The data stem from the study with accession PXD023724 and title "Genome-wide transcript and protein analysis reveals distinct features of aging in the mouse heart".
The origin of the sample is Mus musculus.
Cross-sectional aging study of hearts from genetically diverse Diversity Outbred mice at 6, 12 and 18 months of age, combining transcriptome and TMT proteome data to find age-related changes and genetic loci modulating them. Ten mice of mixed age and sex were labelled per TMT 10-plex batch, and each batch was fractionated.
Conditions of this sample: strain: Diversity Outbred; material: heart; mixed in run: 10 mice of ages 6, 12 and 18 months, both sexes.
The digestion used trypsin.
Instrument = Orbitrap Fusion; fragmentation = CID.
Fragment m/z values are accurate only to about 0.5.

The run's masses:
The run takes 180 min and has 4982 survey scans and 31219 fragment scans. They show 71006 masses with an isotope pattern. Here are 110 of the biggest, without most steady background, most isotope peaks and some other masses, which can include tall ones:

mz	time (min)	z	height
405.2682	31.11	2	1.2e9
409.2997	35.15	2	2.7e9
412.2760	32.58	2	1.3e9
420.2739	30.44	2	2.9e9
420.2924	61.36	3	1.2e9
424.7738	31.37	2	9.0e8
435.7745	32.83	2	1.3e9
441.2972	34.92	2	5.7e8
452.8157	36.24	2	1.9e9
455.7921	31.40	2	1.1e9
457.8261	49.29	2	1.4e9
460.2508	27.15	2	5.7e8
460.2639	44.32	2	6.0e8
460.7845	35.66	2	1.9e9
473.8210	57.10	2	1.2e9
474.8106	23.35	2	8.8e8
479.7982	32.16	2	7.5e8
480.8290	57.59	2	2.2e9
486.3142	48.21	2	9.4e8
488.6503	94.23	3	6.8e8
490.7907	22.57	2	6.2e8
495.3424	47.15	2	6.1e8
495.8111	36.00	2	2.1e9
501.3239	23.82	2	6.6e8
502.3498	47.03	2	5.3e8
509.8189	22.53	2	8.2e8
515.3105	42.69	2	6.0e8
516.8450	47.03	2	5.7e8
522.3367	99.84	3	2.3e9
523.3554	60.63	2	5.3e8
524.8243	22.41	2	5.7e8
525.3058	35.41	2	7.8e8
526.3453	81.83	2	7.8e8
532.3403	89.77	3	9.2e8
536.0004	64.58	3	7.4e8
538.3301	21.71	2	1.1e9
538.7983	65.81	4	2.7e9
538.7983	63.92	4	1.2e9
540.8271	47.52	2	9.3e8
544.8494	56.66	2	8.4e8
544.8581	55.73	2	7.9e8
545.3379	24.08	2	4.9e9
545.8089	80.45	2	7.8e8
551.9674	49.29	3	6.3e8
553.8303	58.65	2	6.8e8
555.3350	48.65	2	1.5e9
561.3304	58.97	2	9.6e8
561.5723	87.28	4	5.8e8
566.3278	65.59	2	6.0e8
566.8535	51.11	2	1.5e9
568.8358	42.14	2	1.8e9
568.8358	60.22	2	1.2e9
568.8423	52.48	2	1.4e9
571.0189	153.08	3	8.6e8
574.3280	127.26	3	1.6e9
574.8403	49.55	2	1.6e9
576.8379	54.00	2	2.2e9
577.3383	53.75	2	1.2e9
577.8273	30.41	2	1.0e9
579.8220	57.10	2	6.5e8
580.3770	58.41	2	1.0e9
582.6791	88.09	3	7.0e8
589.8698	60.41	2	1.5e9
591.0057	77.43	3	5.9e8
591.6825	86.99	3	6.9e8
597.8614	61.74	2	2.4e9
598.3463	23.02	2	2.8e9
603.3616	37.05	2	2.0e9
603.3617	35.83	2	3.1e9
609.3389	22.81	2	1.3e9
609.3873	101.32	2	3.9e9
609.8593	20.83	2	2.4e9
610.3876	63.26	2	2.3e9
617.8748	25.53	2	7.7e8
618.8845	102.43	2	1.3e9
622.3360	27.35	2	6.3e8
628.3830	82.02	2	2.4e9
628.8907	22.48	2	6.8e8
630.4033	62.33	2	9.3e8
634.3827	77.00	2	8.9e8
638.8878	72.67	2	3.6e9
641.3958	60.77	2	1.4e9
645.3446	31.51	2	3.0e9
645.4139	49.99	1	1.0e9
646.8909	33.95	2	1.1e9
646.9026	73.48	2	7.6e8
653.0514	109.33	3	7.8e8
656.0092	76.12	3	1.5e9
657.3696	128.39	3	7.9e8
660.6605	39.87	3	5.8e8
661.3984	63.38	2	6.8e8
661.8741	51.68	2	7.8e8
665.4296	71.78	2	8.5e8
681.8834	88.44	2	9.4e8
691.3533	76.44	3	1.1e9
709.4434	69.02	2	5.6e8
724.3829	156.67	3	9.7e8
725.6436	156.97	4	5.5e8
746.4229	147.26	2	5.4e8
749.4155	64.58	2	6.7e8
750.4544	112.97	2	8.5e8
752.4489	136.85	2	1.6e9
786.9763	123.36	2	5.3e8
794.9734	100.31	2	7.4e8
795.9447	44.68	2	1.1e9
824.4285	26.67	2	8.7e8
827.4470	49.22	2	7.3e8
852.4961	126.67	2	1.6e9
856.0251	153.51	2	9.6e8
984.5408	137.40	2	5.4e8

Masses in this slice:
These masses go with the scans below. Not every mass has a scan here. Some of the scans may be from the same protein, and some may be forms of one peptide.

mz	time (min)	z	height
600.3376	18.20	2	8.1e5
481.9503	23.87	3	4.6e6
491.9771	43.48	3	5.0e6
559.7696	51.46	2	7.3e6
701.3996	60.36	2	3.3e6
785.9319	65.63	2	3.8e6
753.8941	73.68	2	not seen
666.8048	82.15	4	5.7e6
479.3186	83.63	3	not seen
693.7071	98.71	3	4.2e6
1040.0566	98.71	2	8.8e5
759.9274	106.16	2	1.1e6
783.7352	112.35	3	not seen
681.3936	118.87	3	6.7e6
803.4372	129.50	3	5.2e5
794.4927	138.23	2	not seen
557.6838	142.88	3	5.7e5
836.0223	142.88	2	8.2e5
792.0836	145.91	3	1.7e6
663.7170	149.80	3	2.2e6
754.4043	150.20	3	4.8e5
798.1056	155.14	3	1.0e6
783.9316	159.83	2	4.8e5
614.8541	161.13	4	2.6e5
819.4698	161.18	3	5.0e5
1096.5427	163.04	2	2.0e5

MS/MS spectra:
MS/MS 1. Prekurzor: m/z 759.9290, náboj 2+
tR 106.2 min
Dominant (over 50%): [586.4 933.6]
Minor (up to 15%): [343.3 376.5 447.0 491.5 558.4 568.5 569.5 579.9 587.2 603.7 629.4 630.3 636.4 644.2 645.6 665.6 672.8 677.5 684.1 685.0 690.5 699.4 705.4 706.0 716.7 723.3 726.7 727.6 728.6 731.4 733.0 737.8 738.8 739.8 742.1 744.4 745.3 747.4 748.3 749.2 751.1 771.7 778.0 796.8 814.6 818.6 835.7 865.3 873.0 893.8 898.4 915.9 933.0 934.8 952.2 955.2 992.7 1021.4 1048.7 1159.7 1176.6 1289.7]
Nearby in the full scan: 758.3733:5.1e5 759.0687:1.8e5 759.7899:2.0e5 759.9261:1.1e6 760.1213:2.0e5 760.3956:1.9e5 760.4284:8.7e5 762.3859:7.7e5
Possible identities:
1. [TMT6plex]-LQSFLDPNVTR 99%
Protein: Formin-like protein 3 (Fmnl3, Q6ZPF4)
Peaks accounted for:
| m/z | ion |
|---|---|
| 343.3 | b1 |
| 586.4 | y5 |
| 587.2 | y5+i |
| 705.4 | b4 |
| 751.1 | parent-18^2 |
| 933.6 | b6 |
| 934.8 | b6+i |
| 1048.7 | y9 |
| 1176.6 | y10 |

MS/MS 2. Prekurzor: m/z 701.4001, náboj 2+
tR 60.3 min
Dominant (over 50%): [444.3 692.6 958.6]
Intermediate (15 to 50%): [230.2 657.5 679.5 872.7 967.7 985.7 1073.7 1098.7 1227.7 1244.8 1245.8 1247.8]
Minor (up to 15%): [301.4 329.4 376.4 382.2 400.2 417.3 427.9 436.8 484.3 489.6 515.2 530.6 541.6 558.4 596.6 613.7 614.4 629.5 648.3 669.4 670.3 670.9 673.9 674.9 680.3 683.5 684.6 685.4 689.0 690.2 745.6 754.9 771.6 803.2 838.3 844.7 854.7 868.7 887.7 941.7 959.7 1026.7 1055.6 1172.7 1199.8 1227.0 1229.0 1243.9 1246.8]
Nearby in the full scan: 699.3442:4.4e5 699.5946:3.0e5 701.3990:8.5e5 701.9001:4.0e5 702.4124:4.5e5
Possible identities:
1. [TMT6plex]-VDNVNTIIER 99%
Protein: a variant or close relative of Spectrin beta chain, erythrocytic (Sptb, P15508)
Peaks accounted for:
| m/z | ion |
|---|---|
| 301.4 | a1 |
| 329.4 | b1 |
| 400.2 | y3-17 |
| 417.3 | y3 |
| 444.3 | b2 |
| 558.4 | b3 |
| 614.4 | y5-17 |
| 629.5 | a4 |
| 657.5 | b4 |
| 692.6 | parent-18^2 |
| 745.6 | y6 |
| 771.6 | b5 |
| 844.7 | y7 |
| 872.7 | b6 |
| 941.7 | y8-17 |
| 958.6 | y8 |
| 959.7 | y8+i |
| 967.7 | b7-18 |
| 985.7 | b7 |
| 1055.6 | y9-18 |
| 1073.7 | y9 |
| 1098.7 | b8 |
| 1199.8 | a9 |
| 1227.7 | b9 |

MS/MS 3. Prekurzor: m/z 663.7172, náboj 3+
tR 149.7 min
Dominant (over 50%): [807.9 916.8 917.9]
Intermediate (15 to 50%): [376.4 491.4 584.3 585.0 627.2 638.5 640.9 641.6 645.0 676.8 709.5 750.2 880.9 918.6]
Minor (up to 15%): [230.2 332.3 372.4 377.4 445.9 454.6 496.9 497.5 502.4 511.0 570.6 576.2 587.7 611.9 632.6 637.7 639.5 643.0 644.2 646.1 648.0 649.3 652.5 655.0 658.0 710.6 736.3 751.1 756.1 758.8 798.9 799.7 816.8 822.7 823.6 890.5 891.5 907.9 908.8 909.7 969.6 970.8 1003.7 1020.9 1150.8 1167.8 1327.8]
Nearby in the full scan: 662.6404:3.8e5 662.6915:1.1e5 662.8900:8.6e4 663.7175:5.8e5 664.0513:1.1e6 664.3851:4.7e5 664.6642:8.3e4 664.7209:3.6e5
Possible identities:
1. [TMT6plex]-YNRPFIFLAFDK[TMT6plex] 99%
Protein: Corticosteroid-binding globulin (Serpina6, Q06770)
Peaks accounted for:
| m/z | ion |
|---|---|
| 332.3 | b3^2 |
| 376.4 | y1 |
| 377.4 | y1+i |
| 491.4 | y2 |
| 511.0 | b6^2 |
| 584.3 | b7^2 |
| 638.5 | y3 |
| 639.5 | y3+i |
| 640.9 | b8^2 |
| 655.0 | y9-18^2 |
| 676.8 | b9^2 |
| 709.5 | y4 |
| 710.6 | y4+i |
| 750.2 | b10^2 |
| 807.9 | b11^2 |
| 822.7 | y5 |
| 823.6 | y5+i |
| 890.5 | b5-17 |
| 891.5 | b5-17+i |
| 969.6 | y6 |
| 970.8 | y6+i |
| 1003.7 | b6-17 |
| 1150.8 | b7-17 |
| 1167.8 | b7 |

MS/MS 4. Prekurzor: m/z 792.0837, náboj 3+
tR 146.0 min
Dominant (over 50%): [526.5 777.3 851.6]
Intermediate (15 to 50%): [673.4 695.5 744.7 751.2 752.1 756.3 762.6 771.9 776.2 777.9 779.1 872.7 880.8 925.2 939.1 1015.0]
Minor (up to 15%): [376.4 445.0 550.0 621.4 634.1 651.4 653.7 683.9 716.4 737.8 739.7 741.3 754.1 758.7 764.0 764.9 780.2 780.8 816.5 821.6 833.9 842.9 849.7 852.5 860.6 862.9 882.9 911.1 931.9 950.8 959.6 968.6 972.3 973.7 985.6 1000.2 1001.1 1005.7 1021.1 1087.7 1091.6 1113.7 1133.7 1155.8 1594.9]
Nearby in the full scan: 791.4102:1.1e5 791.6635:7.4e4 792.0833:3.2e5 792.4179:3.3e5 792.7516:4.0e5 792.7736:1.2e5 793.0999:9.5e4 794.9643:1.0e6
Possible identities:
1. [TMT6plex]-FANSLSGVQQQLQAFSTYR 99%
Protein: Spectrin beta chain, erythrocytic (Sptb, P15508)
Peaks accounted for:
| m/z | ion |
|---|---|
| 526.5 | y4 |
| 673.4 | y5 |
| 695.5 | b11^2 |
| 744.7 | y6 |
| 752.1 | b12^2 |
| 762.6 | b5 |
| 842.9 | b14-18^2 |
| 849.7 | b6 |
| 851.6 | b14^2 |
| 872.7 | y7 |
| 925.2 | b15^2 |
| 959.6 | b16-18^2 |
| 985.6 | y8 |
| 1005.7 | b8 |
| 1113.7 | y9 |
| 1133.7 | b9 |
| 1594.9 | y14-18 |

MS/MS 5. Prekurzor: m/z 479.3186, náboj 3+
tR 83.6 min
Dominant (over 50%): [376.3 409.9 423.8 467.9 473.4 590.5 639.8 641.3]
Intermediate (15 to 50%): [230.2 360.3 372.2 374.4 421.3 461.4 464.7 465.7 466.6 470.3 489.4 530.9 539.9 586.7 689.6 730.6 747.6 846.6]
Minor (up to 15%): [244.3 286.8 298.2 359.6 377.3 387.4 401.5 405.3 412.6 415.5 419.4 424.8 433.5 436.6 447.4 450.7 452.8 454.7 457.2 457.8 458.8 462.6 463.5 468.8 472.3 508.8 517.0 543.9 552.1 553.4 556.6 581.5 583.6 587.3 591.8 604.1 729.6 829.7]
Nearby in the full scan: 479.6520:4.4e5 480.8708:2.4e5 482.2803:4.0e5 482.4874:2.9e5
Possible identities:
1. [TMT6plex]-RTIFVLTK[TMT6plex] 85%
Protein: Dynamin-like GTPase OPA1, mitochondrial (Opa1, P58281)
Peaks accounted for:
| m/z | ion |
|---|---|
| 244.3 | b2^2 |
| 374.4 | b4^2 |
| 376.3 | y1 |
| 377.3 | y1+i |
| 423.8 | b5^2 |
| 473.4 | parent-18^3 |
| 530.9 | b7^2 |
| 590.5 | y3 |
| 689.6 | y4 |
| 747.6 | b4 |
| 846.6 | b5 |

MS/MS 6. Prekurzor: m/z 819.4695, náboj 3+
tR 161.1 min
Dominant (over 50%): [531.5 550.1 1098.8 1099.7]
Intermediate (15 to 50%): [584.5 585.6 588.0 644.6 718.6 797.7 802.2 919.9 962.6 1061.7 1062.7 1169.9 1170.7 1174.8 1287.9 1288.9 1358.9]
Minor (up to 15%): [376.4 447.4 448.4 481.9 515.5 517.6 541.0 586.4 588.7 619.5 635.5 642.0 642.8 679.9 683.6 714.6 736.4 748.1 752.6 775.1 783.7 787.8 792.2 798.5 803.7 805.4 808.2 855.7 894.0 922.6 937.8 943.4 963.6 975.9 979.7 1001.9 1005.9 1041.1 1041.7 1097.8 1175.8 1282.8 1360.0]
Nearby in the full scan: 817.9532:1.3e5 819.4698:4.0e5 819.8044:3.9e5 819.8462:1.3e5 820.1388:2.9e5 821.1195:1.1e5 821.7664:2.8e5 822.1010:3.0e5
Possible identities:
1. [TMT6plex]-EFLVEDVIIAPGFNVHAK[TMT6plex] 99%
Protein: Complement C2 (Gm20547, B8JJN0)
Peaks accounted for:
| m/z | ion |
|---|---|
| 376.4 | y1 |
| 447.4 | y2 |
| 481.9 | b6^2 |
| 531.5 | b7^2 or y13-18^3 |
| 550.1 | y8^2 |
| 584.5 | y3 |
| 585.6 | y9^2 |
| 588.0 | b8^2 |
| 619.5 | b3 |
| 635.5 | b9-18^2 |
| 642.0 | y10^2 |
| 644.6 | b9^2 |
| 683.6 | y4 |
| 718.6 | b4 |
| 748.1 | y12^2 or b12-18^2 |
| 797.7 | y5 |
| 798.5 | y5+i |
| 805.4 | y13^2 |
| 919.9 | y15^2 |
| 962.6 | b6 |
| 963.6 | b6+i |
| 1001.9 | y7 |
| 1005.9 | b16^2 |
| 1041.1 | b17^2 or y17-18^2 |
| 1061.7 | b7 |
| 1062.7 | b7+i |
| 1098.8 | y8 |
| 1099.7 | y8+i |
| 1169.9 | y9 |
| 1170.7 | y9+i |
| 1174.8 | b8 |
| 1175.8 | b8+i |
| 1282.8 | y10 |
| 1287.9 | b9 |
| 1288.9 | b9+i |
| 1358.9 | b10 |
| 1360.0 | b10+i |

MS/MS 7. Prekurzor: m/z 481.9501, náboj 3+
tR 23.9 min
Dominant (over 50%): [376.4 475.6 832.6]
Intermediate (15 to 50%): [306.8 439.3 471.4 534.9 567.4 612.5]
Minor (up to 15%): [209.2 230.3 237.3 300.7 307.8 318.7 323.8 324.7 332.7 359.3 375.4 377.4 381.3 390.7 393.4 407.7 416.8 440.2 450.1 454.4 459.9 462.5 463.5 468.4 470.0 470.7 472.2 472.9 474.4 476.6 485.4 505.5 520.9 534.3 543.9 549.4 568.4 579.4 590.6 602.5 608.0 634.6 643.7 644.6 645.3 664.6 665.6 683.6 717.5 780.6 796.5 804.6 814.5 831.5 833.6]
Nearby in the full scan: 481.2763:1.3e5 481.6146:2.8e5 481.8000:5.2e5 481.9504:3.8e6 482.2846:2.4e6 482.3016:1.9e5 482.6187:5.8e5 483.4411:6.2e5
Possible identities:
1. [TMT6plex]-YSSPPAHVK[TMT6plex] 99%
Protein: Titin (Ttn, A2ASS6)
Peaks accounted for:
| m/z | ion |
|---|---|
| 306.8 | y3^2 |
| 323.8 | b4-18^2 |
| 332.7 | b4^2 |
| 376.4 | y1 |
| 377.4 | y1+i |
| 381.3 | b5^2 |
| 393.4 | b1 |
| 416.8 | b6^2 |
| 439.3 | y6^2 |
| 475.6 | y2 |
| 476.6 | y2+i |
| 485.4 | b7^2 |
| 534.9 | b8^2 |
| 549.4 | b3-18 |
| 567.4 | b3 |
| 568.4 | b3+i |
| 612.5 | y3 |
| 683.6 | y4 |
| 780.6 | y5 |
| 832.6 | b6 |
| 833.6 | b6+i |

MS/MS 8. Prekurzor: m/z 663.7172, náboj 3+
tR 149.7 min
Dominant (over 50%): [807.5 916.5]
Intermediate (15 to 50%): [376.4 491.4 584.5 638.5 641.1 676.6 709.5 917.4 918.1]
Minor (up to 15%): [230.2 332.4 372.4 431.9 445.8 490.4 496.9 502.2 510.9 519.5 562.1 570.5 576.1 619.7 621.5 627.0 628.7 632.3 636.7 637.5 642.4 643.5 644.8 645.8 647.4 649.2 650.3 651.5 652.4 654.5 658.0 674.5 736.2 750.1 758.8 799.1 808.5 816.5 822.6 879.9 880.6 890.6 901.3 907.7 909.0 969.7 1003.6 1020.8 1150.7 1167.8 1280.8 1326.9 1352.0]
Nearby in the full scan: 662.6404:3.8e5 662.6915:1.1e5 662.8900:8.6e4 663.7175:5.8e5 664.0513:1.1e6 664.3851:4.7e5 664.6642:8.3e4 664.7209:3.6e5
Same precursor as scan 3 and at about the same time. Recurring here: scan 3's b10^2, b11^2, y1, y2, y3, y4, y5 and y6.
Possible identities:
1. [TMT6plex]-YNRPFIFLAFDK[TMT6plex] 99%
Protein: Corticosteroid-binding globulin (Serpina6, Q06770)
Peaks accounted for:
| m/z | ion |
|---|---|
| 332.4 | b3^2 |
| 376.4 | y1 |
| 490.4 | b2-17 |
| 491.4 | y2 |
| 510.9 | b6^2 |
| 584.5 | b7^2 |
| 621.5 | y3-17 |
| 638.5 | y3 |
| 641.1 | b8^2 |
| 658.0 | parent-18^3 |
| 676.6 | b9^2 |
| 709.5 | y4 |
| 750.1 | b10^2 |
| 807.5 | b11^2 |
| 822.6 | y5 |
| 890.6 | b5-17 |
| 907.7 | b5 |
| 969.7 | y6 |
| 1020.8 | b6 |
| 1150.7 | b7-17 |
| 1167.8 | b7 |
| 1280.8 | b8 |
| 1326.9 | y9 |
| 1352.0 | b9 |

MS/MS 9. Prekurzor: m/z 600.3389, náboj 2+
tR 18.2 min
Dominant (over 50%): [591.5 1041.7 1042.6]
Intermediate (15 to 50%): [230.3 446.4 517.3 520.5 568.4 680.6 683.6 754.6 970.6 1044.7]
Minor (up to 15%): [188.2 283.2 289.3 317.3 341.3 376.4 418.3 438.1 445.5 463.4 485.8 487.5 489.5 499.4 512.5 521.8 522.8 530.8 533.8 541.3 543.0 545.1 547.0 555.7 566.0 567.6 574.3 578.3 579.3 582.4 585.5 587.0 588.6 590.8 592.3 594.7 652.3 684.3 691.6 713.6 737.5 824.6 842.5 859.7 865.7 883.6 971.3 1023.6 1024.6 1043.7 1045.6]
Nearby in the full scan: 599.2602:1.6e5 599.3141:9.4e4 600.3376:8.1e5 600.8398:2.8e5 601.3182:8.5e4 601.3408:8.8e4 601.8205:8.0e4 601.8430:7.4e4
Possible identities:
1. [TMT6plex]-SEAYGSK[TMT6plex] 99%
Protein: Methionine-R-sulfoxide reductase B2, mitochondrial (Msrb2, Q78J03)
Peaks accounted for:
| m/z | ion |
|---|---|
| 289.3 | a1 |
| 317.3 | b1 |
| 376.4 | y1 |
| 418.3 | a2 |
| 446.4 | b2 |
| 463.4 | y2 |
| 489.5 | a3 |
| 499.4 | b3-18 |
| 517.3 | b3 |
| 520.5 | y3 |
| 591.5 | parent-18^2 |
| 680.6 | b4 |
| 683.6 | y4 |
| 737.5 | b5 |
| 754.6 | y5 |
| 824.6 | b6 |
| 883.6 | y6 |

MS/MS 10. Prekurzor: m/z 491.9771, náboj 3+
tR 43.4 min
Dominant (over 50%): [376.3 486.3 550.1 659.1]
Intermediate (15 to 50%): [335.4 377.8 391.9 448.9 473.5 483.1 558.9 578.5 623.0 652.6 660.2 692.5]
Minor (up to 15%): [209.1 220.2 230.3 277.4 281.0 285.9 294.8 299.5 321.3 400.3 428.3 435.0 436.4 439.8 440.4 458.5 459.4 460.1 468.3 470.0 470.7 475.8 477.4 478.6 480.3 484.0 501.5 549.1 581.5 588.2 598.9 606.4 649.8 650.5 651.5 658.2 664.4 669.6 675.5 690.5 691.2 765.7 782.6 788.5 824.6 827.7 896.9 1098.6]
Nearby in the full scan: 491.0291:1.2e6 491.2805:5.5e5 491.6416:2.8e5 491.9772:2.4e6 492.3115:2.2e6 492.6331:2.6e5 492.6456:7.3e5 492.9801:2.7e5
Possible identities:
1. [TMT6plex]-RLVALNSDK[TMT6plex] 98%
Protein: Corticosteroid-binding globulin (Serpina6, Q06770)
Peaks accounted for:
| m/z | ion |
|---|---|
| 335.4 | b4^2 |
| 376.3 | y1 |
| 391.9 | b5^2 |
| 448.9 | b6^2 |
| 473.5 | y2-18 |
| 486.3 | parent-18^3 |
| 550.1 | b8^2 |
| 578.5 | y3 |
| 581.5 | b3-17 |
| 652.6 | b4-17 |
| 669.6 | b4 |
| 675.5 | y4-17 |
| 692.5 | y4 |
| 765.7 | b5-17 |
| 782.6 | b5 |
| 1098.6 | b8 |

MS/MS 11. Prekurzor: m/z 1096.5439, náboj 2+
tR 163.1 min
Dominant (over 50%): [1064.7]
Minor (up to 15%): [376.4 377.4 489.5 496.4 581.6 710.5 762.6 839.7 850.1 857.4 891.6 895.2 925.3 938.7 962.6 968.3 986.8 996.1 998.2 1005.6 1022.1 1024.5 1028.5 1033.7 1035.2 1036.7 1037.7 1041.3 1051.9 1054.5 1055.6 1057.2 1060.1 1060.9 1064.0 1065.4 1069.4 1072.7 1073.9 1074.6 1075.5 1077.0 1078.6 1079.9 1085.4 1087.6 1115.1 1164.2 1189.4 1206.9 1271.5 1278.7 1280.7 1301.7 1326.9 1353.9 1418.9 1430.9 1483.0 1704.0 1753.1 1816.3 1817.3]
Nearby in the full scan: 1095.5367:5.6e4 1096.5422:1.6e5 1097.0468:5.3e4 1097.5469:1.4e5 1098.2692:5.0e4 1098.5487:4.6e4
Possible identities:
1. [TMT6plex]-FFWEM[Oxidation]DEAESWIK[TMT6plex] 99%
Protein: Spectrin beta chain, erythrocytic (Sptb, P15508)
Peaks accounted for:
| m/z | ion |
|---|---|
| 376.4 | y1 |
| 489.5 | y2 |
| 496.4 | a2 |
| 710.5 | b3 |
| 762.6 | y4 |
| 839.7 | b4 |
| 891.6 | y5 |
| 962.6 | y6 |
| 1087.6 | parent-18^2 |
| 1301.7 | b8 |
| 1430.9 | b9 |

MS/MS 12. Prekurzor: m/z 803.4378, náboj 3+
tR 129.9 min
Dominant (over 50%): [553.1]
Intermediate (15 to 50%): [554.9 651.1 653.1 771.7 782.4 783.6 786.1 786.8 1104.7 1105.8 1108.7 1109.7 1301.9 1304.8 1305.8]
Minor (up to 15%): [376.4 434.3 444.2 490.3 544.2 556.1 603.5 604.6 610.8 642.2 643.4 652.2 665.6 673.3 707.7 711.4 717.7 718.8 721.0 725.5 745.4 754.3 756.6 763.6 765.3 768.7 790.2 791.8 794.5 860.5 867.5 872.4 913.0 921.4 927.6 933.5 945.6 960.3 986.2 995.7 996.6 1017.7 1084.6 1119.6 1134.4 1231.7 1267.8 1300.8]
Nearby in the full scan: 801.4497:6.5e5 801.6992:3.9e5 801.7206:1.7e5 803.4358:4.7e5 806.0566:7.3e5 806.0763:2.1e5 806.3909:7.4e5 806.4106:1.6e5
Possible identities:
1. [TMT6plex]-VDYIM[Oxidation]QLPVPM[Oxidation]DAALNK[TMT6plex] 99%
Protein: Ubiquitin carboxyl-terminal hydrolase 5 (Usp5, P56399)
Peaks accounted for:
| m/z | ion |
|---|---|
| 376.4 | y1 |
| 444.2 | b2 |
| 490.3 | y2 |
| 553.1 | y8^2 |
| 554.9 | b7^2 |
| 603.5 | y3 or b8^2 |
| 651.1 | y10^2 |
| 653.1 | b9^2 |
| 707.7 | y11^2 |
| 745.4 | y5 |
| 771.7 | y12^2 |
| 860.5 | y6 |
| 867.5 | b5 |
| 960.3 | b15^2 |
| 995.7 | b6 |
| 1104.7 | y8 |
| 1105.8 | y8+i |
| 1108.7 | b7 |
| 1109.7 | b7+i |
| 1300.8 | y10 |
| 1304.8 | b9 |
| 1305.8 | b9+i |

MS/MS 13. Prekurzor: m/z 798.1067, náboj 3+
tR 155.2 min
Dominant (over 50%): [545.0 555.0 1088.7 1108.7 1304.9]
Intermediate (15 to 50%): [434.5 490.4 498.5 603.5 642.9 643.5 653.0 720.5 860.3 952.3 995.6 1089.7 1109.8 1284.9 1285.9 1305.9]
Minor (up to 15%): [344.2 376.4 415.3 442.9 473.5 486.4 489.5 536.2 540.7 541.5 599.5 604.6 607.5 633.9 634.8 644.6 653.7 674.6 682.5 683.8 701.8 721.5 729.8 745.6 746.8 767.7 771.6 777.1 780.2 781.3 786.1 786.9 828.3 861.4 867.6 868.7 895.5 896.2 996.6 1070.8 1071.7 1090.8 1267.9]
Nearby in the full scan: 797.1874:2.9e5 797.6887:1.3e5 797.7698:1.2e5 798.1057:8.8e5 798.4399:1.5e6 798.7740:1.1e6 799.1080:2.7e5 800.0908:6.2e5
Against scan 12, this peptide measures about 15.99 Da lighter. Shared peaks include scan 12's b6, b7, b7^2, b9, b9^2, y1, y2 and y5. Shifted by that mass, divided by the ion's charge: that scan's b15^2 to 952.3, y8 to 1088.7, y8^2 to 545.0, y10 to 1284.9, y10^2 to 642.9.
Possible identities:
1. [TMT6plex]-VDYIM[Oxidation]QLPVPMDAALNK[TMT6plex] 99%
Protein: Ubiquitin carboxyl-terminal hydrolase 5 (Usp5, P56399)
Peaks accounted for:
| m/z | ion |
|---|---|
| 376.4 | y1 |
| 434.5 | b5^2 |
| 490.4 | y2 |
| 498.5 | b6^2 |
| 545.0 | y8^2 |
| 555.0 | b7^2 |
| 603.5 | y3 |
| 604.6 | y3+i |
| 607.5 | b3 |
| 633.9 | y10-18^2 |
| 642.9 | y10^2 |
| 653.0 | b9^2 |
| 674.6 | y4 |
| 720.5 | b4 |
| 721.5 | b4+i |
| 745.6 | y5 |
| 860.3 | b13^2 |
| 867.6 | b5 |
| 868.7 | b5+i |
| 895.5 | b14^2 |
| 952.3 | b15^2 |
| 995.6 | b6 |
| 996.6 | b6+i |
| 1088.7 | y8 |
| 1089.7 | y8+i |
| 1108.7 | b7 |
| 1109.8 | b7+i |
| 1284.9 | y10 |
| 1285.9 | y10+i |
| 1304.9 | b9 |
| 1305.9 | b9+i |

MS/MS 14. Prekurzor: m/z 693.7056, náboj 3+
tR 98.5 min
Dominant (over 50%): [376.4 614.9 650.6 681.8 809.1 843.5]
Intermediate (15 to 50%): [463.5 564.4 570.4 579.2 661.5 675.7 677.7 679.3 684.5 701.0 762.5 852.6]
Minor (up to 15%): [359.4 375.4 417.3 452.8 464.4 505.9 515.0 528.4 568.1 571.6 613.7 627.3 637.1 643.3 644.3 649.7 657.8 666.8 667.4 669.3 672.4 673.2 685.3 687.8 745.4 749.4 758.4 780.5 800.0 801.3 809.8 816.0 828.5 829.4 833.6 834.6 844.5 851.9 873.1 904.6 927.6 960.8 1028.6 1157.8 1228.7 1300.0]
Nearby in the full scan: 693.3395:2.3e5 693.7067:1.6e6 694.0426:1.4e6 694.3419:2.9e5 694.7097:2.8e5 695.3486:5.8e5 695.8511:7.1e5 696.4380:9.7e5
Possible identities:
1. [TMT6plex]-PQLEMVTEAATDTSK[TMT6plex] 99%
Protein: Lon protease homolog, mitochondrial (Lonp1, Q8CGK3)
Peaks accounted for:
| m/z | ion |
|---|---|
| 359.4 | y1-17 |
| 376.4 | y1 |
| 463.5 | y2 |
| 464.4 | y2+i |
| 505.9 | b7-18^2 |
| 515.0 | b7^2 |
| 564.4 | y3 |
| 570.4 | b8-18^2 |
| 579.2 | b8^2 |
| 614.9 | b9^2 |
| 650.6 | b10^2 |
| 661.5 | y4-18 |
| 679.3 | y4 |
| 701.0 | b11^2 |
| 758.4 | b12^2 |
| 762.5 | y5-18 |
| 780.5 | y5 |
| 800.0 | b13-18^2 |
| 809.1 | b13^2 |
| 828.5 | b5 |
| 829.4 | b5+i |
| 833.6 | y6-18 |
| 843.5 | b14-18^2 |
| 852.6 | b14^2 |
| 904.6 | y7-18 |
| 927.6 | b6 |
| 1028.6 | b7 |
| 1157.8 | b8 |
| 1228.7 | b9 |

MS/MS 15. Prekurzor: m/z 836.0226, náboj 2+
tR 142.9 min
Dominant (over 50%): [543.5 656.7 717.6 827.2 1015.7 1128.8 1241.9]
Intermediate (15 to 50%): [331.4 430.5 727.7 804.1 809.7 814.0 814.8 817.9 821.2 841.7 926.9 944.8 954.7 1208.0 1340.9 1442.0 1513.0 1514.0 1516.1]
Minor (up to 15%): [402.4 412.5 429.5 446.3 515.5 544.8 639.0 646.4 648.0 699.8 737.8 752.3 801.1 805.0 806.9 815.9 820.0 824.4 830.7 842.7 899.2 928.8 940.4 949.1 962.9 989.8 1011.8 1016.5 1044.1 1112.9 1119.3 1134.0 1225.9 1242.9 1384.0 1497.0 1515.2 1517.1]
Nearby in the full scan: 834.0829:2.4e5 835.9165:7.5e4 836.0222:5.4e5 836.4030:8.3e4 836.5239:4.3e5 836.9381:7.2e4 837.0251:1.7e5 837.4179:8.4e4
Possible identities:
1. [TMT6plex]-TVLLANIGTISAIR 99%
Protein: PGC-1 and ERR-induced regulator in muscle protein 1 (Perm1, Q149B8)
Peaks accounted for:
| m/z | ion |
|---|---|
| 331.4 | b1 |
| 402.4 | a2 |
| 429.5 | y4-17 |
| 430.5 | b2 |
| 515.5 | a3 |
| 543.5 | b3 |
| 656.7 | b4 |
| 717.6 | y7 |
| 727.7 | b5 |
| 827.2 | parent-18^2 |
| 830.7 | y8 |
| 841.7 | b6 |
| 842.7 | b6+i |
| 944.8 | y9 |
| 954.7 | b7 |
| 1011.8 | b8 |
| 1015.7 | y10 |
| 1016.5 | y10+i |
| 1112.9 | b9 |
| 1128.8 | y11 |
| 1208.0 | b10-18 |
| 1225.9 | b10 |
| 1241.9 | y12 |
| 1242.9 | y12+i |
| 1340.9 | y13 |
| 1384.0 | b12 |
| 1497.0 | b13 |

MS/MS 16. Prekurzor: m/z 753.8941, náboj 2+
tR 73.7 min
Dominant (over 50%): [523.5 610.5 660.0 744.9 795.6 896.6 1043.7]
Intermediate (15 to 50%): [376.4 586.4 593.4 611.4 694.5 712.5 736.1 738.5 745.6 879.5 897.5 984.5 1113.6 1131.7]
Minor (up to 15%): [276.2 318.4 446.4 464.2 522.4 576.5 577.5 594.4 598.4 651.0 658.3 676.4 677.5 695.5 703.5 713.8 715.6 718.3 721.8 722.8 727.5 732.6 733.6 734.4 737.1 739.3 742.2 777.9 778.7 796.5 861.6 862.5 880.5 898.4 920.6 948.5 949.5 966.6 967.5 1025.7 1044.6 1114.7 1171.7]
Possible identities:
1. TSFQFTGQSFK[TMT6plex] 99%
Protein: Titin (Ttn, A2ASS6)
Peaks accounted for:
| m/z | ion |
|---|---|
| 318.4 | b3-18 |
| 376.4 | y1 |
| 446.4 | b4-18 |
| 464.2 | b4 |
| 522.4 | y7^2 |
| 523.5 | y2 |
| 577.5 | y8-18^2 |
| 586.4 | y8^2 |
| 593.4 | b5-18 |
| 610.5 | y3 |
| 611.4 | b5 |
| 660.0 | y9^2 |
| 694.5 | b6-18 or y10-18^2 |
| 703.5 | y10^2 |
| 712.5 | b6 |
| 738.5 | y4 |
| 744.9 | parent-18^2 |
| 795.6 | y5 |
| 796.5 | y5+i |
| 879.5 | y6-17 or b8-18 |
| 896.6 | y6 |
| 897.5 | b8 |
| 898.4 | b8+i |
| 966.6 | b9-18 |
| 984.5 | b9 |
| 1025.7 | y7-18 |
| 1043.7 | y7 |
| 1044.6 | y7+i |
| 1113.6 | b10-18 |
| 1131.7 | b10 |
| 1171.7 | y8 |

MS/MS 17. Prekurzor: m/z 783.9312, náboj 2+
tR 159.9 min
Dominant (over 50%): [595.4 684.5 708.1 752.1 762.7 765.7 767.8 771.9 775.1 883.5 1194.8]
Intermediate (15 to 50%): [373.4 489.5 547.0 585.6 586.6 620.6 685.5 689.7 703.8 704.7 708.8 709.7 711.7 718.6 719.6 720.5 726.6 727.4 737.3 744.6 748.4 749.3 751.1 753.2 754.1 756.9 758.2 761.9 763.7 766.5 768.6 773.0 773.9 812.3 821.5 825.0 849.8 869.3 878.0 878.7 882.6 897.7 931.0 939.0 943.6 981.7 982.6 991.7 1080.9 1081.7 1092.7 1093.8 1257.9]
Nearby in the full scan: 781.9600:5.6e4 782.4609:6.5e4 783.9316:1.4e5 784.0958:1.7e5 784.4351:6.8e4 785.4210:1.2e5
Possible identities: no confident match

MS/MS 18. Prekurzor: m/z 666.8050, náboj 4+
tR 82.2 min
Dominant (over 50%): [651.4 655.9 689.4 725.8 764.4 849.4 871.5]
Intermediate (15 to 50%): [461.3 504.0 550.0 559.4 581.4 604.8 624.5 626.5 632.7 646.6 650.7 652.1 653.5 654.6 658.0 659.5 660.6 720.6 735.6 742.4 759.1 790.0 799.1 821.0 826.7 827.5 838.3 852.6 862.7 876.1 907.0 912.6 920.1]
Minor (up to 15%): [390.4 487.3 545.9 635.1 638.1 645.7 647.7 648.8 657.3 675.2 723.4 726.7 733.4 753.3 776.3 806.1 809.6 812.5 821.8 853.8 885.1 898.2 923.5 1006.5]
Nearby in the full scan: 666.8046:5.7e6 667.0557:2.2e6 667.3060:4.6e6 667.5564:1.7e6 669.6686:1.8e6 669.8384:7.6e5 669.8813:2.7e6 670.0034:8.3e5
Possible identities:
1. [TMT6plex]-GEASDYATLDVTGGAYTTYASQR + a calcium ion in place of two protons (+37.947 Da) (site open) 90%
Protein: Titin (Ttn, A2ASS6)
Peaks accounted for:
| m/z | ion |
|---|---|
| 390.4 | y3 |
| 461.3 | y4 |
| 487.3 | b3 |
| 624.5 | y5 |
| 689.4 | b5 |
| 764.4 | y14^2 |
| 821.0 | y15^2 |
| 826.7 | y7 |
| 852.6 | b6 |
| 853.8 | b6+i |
| 871.5 | y16^2 |
| 907.0 | y17^2 |
| 920.1 | b16^2 |
| 923.5 | b7 |

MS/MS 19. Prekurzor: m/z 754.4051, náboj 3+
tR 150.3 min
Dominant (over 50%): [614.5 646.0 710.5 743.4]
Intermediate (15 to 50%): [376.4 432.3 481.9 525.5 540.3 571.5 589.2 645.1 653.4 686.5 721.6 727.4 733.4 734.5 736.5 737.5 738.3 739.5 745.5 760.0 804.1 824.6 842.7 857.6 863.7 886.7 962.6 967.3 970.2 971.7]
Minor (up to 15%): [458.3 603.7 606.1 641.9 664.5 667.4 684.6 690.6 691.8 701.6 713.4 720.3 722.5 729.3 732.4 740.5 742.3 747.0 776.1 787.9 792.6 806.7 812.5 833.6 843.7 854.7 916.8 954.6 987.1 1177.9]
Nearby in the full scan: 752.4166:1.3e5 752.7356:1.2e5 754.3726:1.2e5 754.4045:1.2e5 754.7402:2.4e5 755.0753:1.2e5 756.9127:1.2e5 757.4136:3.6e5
Possible identities:
1. [TMT6plex]-SSFLQAVSQLEVEPDINR 99%
Protein: Serine/threonine-protein phosphatase 2A regulatory subunit B'' subunit delta (Ppp2r3d, Q9Z176)
Peaks accounted for:
| m/z | ion |
|---|---|
| 376.4 | a2 |
| 614.5 | y5 |
| 646.0 | b10^2 |
| 664.5 | b4 |
| 710.5 | b11^2 |
| 743.4 | y6 |
| 760.0 | b12^2 |
| 792.6 | b5 |
| 824.6 | b13^2 |
| 842.7 | y7 |
| 843.7 | y7+i |
| 863.7 | b6 |
| 954.6 | y8-17 |
| 962.6 | b7 |
| 971.7 | y8 |
| 1177.9 | b9 |

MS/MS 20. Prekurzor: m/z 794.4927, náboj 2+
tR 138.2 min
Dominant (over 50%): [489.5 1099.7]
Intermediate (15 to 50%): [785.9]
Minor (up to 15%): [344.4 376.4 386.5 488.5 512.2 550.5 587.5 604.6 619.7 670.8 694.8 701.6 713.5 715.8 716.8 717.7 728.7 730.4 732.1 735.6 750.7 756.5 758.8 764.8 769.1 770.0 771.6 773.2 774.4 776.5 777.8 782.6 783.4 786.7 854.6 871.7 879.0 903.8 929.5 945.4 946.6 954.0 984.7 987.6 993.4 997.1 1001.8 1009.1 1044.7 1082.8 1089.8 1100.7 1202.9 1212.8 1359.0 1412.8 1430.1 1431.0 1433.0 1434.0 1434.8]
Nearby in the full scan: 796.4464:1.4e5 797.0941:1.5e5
Possible identities:
1. [TMT6plex]-RLWWLDLK[TMT6plex] 99%
Protein: Hemopexin (Hpx, Q91X72)
Peaks accounted for:
| m/z | ion |
|---|---|
| 376.4 | y1 |
| 386.5 | b1 |
| 489.5 | y2 |
| 587.5 | y3-17 |
| 604.6 | y3 |
| 717.7 | y4 |
| 785.9 | parent-18^2 |
| 854.6 | b4-17 |
| 871.7 | b4 |
| 903.8 | y5 |
| 984.7 | b5 |
| 1082.8 | b6-17 |
| 1089.8 | y6 |
| 1099.7 | b6 |
| 1100.7 | b6+i |
| 1202.9 | y7 |
| 1212.8 | b7 |

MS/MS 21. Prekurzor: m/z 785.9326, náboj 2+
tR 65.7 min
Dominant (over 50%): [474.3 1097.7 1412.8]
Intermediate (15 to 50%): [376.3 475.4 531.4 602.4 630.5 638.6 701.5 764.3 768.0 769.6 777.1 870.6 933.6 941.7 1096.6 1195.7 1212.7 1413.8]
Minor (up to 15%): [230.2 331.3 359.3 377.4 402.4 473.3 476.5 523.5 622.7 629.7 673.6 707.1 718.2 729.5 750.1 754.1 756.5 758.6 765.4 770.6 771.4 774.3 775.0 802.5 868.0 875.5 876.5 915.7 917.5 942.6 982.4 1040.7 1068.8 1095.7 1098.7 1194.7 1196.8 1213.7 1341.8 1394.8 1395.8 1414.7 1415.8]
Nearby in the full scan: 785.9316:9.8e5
Possible identities:
1. [TMT6plex]-EDGVATMYVK[TMT6plex] 99%
Protein: Titin (Ttn, A2ASS6)
Peaks accounted for:
| m/z | ion |
|---|---|
| 331.3 | a1 |
| 359.3 | b1 |
| 376.3 | y1 |
| 377.4 | y1+i |
| 474.3 | b2 |
| 475.4 | y2 |
| 476.5 | y2+i |
| 531.4 | b3 |
| 602.4 | a4 |
| 630.5 | b4 |
| 638.6 | y3 |
| 673.6 | a5 |
| 701.5 | b5 |
| 769.6 | y4 |
| 770.6 | y4+i |
| 777.1 | parent-18^2 |
| 802.5 | b6 |
| 870.6 | y5 |
| 915.7 | b7-18 |
| 933.6 | b7 |
| 941.7 | y6 |
| 942.6 | y6+i |
| 1040.7 | y7 |
| 1096.6 | b8 |
| 1097.7 | y8 |
| 1098.7 | y8+i |
| 1194.7 | y9-18 |
| 1195.7 | b9 |
| 1196.8 | b9+i |
| 1212.7 | y9 |
| 1213.7 | y9+i |

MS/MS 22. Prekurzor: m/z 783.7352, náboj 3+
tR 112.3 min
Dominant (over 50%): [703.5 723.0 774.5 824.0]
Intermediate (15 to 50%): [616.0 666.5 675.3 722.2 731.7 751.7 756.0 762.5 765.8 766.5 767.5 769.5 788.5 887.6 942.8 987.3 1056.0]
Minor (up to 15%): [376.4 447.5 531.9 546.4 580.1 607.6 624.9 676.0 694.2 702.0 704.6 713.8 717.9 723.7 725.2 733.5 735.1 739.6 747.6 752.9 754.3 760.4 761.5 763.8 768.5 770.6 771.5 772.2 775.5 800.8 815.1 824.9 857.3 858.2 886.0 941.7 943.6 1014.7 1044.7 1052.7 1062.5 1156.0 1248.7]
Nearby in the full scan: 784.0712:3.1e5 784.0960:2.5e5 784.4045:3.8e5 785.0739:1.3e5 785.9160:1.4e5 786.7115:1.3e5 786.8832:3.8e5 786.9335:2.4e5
Possible identities:
1. [TMT6plex]-YNPENNTWTLIAPM[Oxidation]NVAR 90%
Protein: Influenza virus NS1A-binding protein homolog (Ivns1abp, Q920Q8)
Peaks accounted for:
| m/z | ion |
|---|---|
| 666.5 | b9-18^2 |
| 675.3 | b9^2 |
| 703.5 | y6 |
| 704.6 | y6+i |
| 723.0 | b10-18^2 |
| 733.5 | b4 |
| 774.5 | y7 |
| 775.5 | y7+i |
| 788.5 | b11^2 |
| 815.1 | b12-18^2 |
| 824.0 | b12^2 |
| 887.6 | y8 |
| 1052.7 | b16^2 |
| 1062.5 | b7 |
| 1248.7 | b8 |

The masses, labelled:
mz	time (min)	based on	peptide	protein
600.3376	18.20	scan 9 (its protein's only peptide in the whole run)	[TMT6plex]-SEAYGSK[TMT6plex]	Msrb2 (rests on one peptide)
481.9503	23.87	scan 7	[TMT6plex]-YSSPPAHVK[TMT6plex]	Ttn
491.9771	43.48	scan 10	[TMT6plex]-RLVALNSDK[TMT6plex]	Serpina6
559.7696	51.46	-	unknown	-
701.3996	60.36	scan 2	[TMT6plex]-VDNVNTIIER	a variant or close relative of Sptb
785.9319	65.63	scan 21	[TMT6plex]-EDGVATMYVK[TMT6plex]	Ttn
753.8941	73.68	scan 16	TSFQFTGQSFK[TMT6plex]	Ttn
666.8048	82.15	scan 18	[TMT6plex]-GEASDYATLDVTGGAYTTYASQR, carrying a calcium ion in place of two protons (+37.947 Da) at an undetermined site	Ttn
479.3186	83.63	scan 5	[TMT6plex]-RTIFVLTK[TMT6plex]	Opa1
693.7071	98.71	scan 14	[TMT6plex]-PQLEMVTEAATDTSK[TMT6plex]	Lonp1
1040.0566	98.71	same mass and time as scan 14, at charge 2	[TMT6plex]-PQLEMVTEAATDTSK[TMT6plex]	Lonp1
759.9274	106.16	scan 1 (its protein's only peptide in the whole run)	[TMT6plex]-LQSFLDPNVTR	Fmnl3 (rests on one peptide)
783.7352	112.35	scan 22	[TMT6plex]-YNPENNTWTLIAPM[Oxidation]NVAR	Ivns1abp
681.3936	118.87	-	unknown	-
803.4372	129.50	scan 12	[TMT6plex]-VDYIM[Oxidation]QLPVPM[Oxidation]DAALNK[TMT6plex]	Usp5
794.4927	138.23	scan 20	[TMT6plex]-RLWWLDLK[TMT6plex]	Hpx
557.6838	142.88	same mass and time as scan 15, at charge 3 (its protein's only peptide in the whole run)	[TMT6plex]-TVLLANIGTISAIR	Perm1 (rests on one peptide)
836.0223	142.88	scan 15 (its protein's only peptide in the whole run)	[TMT6plex]-TVLLANIGTISAIR	Perm1 (rests on one peptide)
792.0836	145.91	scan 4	[TMT6plex]-FANSLSGVQQQLQAFSTYR	Sptb
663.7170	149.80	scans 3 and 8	[TMT6plex]-YNRPFIFLAFDK[TMT6plex]	Serpina6
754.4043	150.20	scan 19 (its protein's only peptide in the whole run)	[TMT6plex]-SSFLQAVSQLEVEPDINR	Ppp2r3d (rests on one peptide)
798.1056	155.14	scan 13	[TMT6plex]-VDYIM[Oxidation]QLPVPMDAALNK[TMT6plex]	Usp5
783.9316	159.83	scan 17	unknown	-
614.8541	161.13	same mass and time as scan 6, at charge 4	[TMT6plex]-EFLVEDVIIAPGFNVHAK[TMT6plex]	Complement C2 (B8JJN0)
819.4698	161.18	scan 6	[TMT6plex]-EFLVEDVIIAPGFNVHAK[TMT6plex]	Complement C2 (B8JJN0)
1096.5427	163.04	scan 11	[TMT6plex]-FFWEM[Oxidation]DEAESWIK[TMT6plex]	Sptb

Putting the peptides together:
- Scans 2, 4 and 11: 3 peptides of Spectrin beta chain, erythrocytic (Sptb, P15508) or of its close relatives.
- Scans 3, 8 and 10: 2 peptides of Corticosteroid-binding globulin (Serpina6, Q06770). These scans cover residues 48-56 and 371-382 of its 397 residues.
- Scans 7, 16, 18 and 21: 4 peptides of Titin (Ttn, A2ASS6). These scans cover residues 33409-33418, 33931-33939, 34242-34264 and 34591-34601 of its 35213 residues.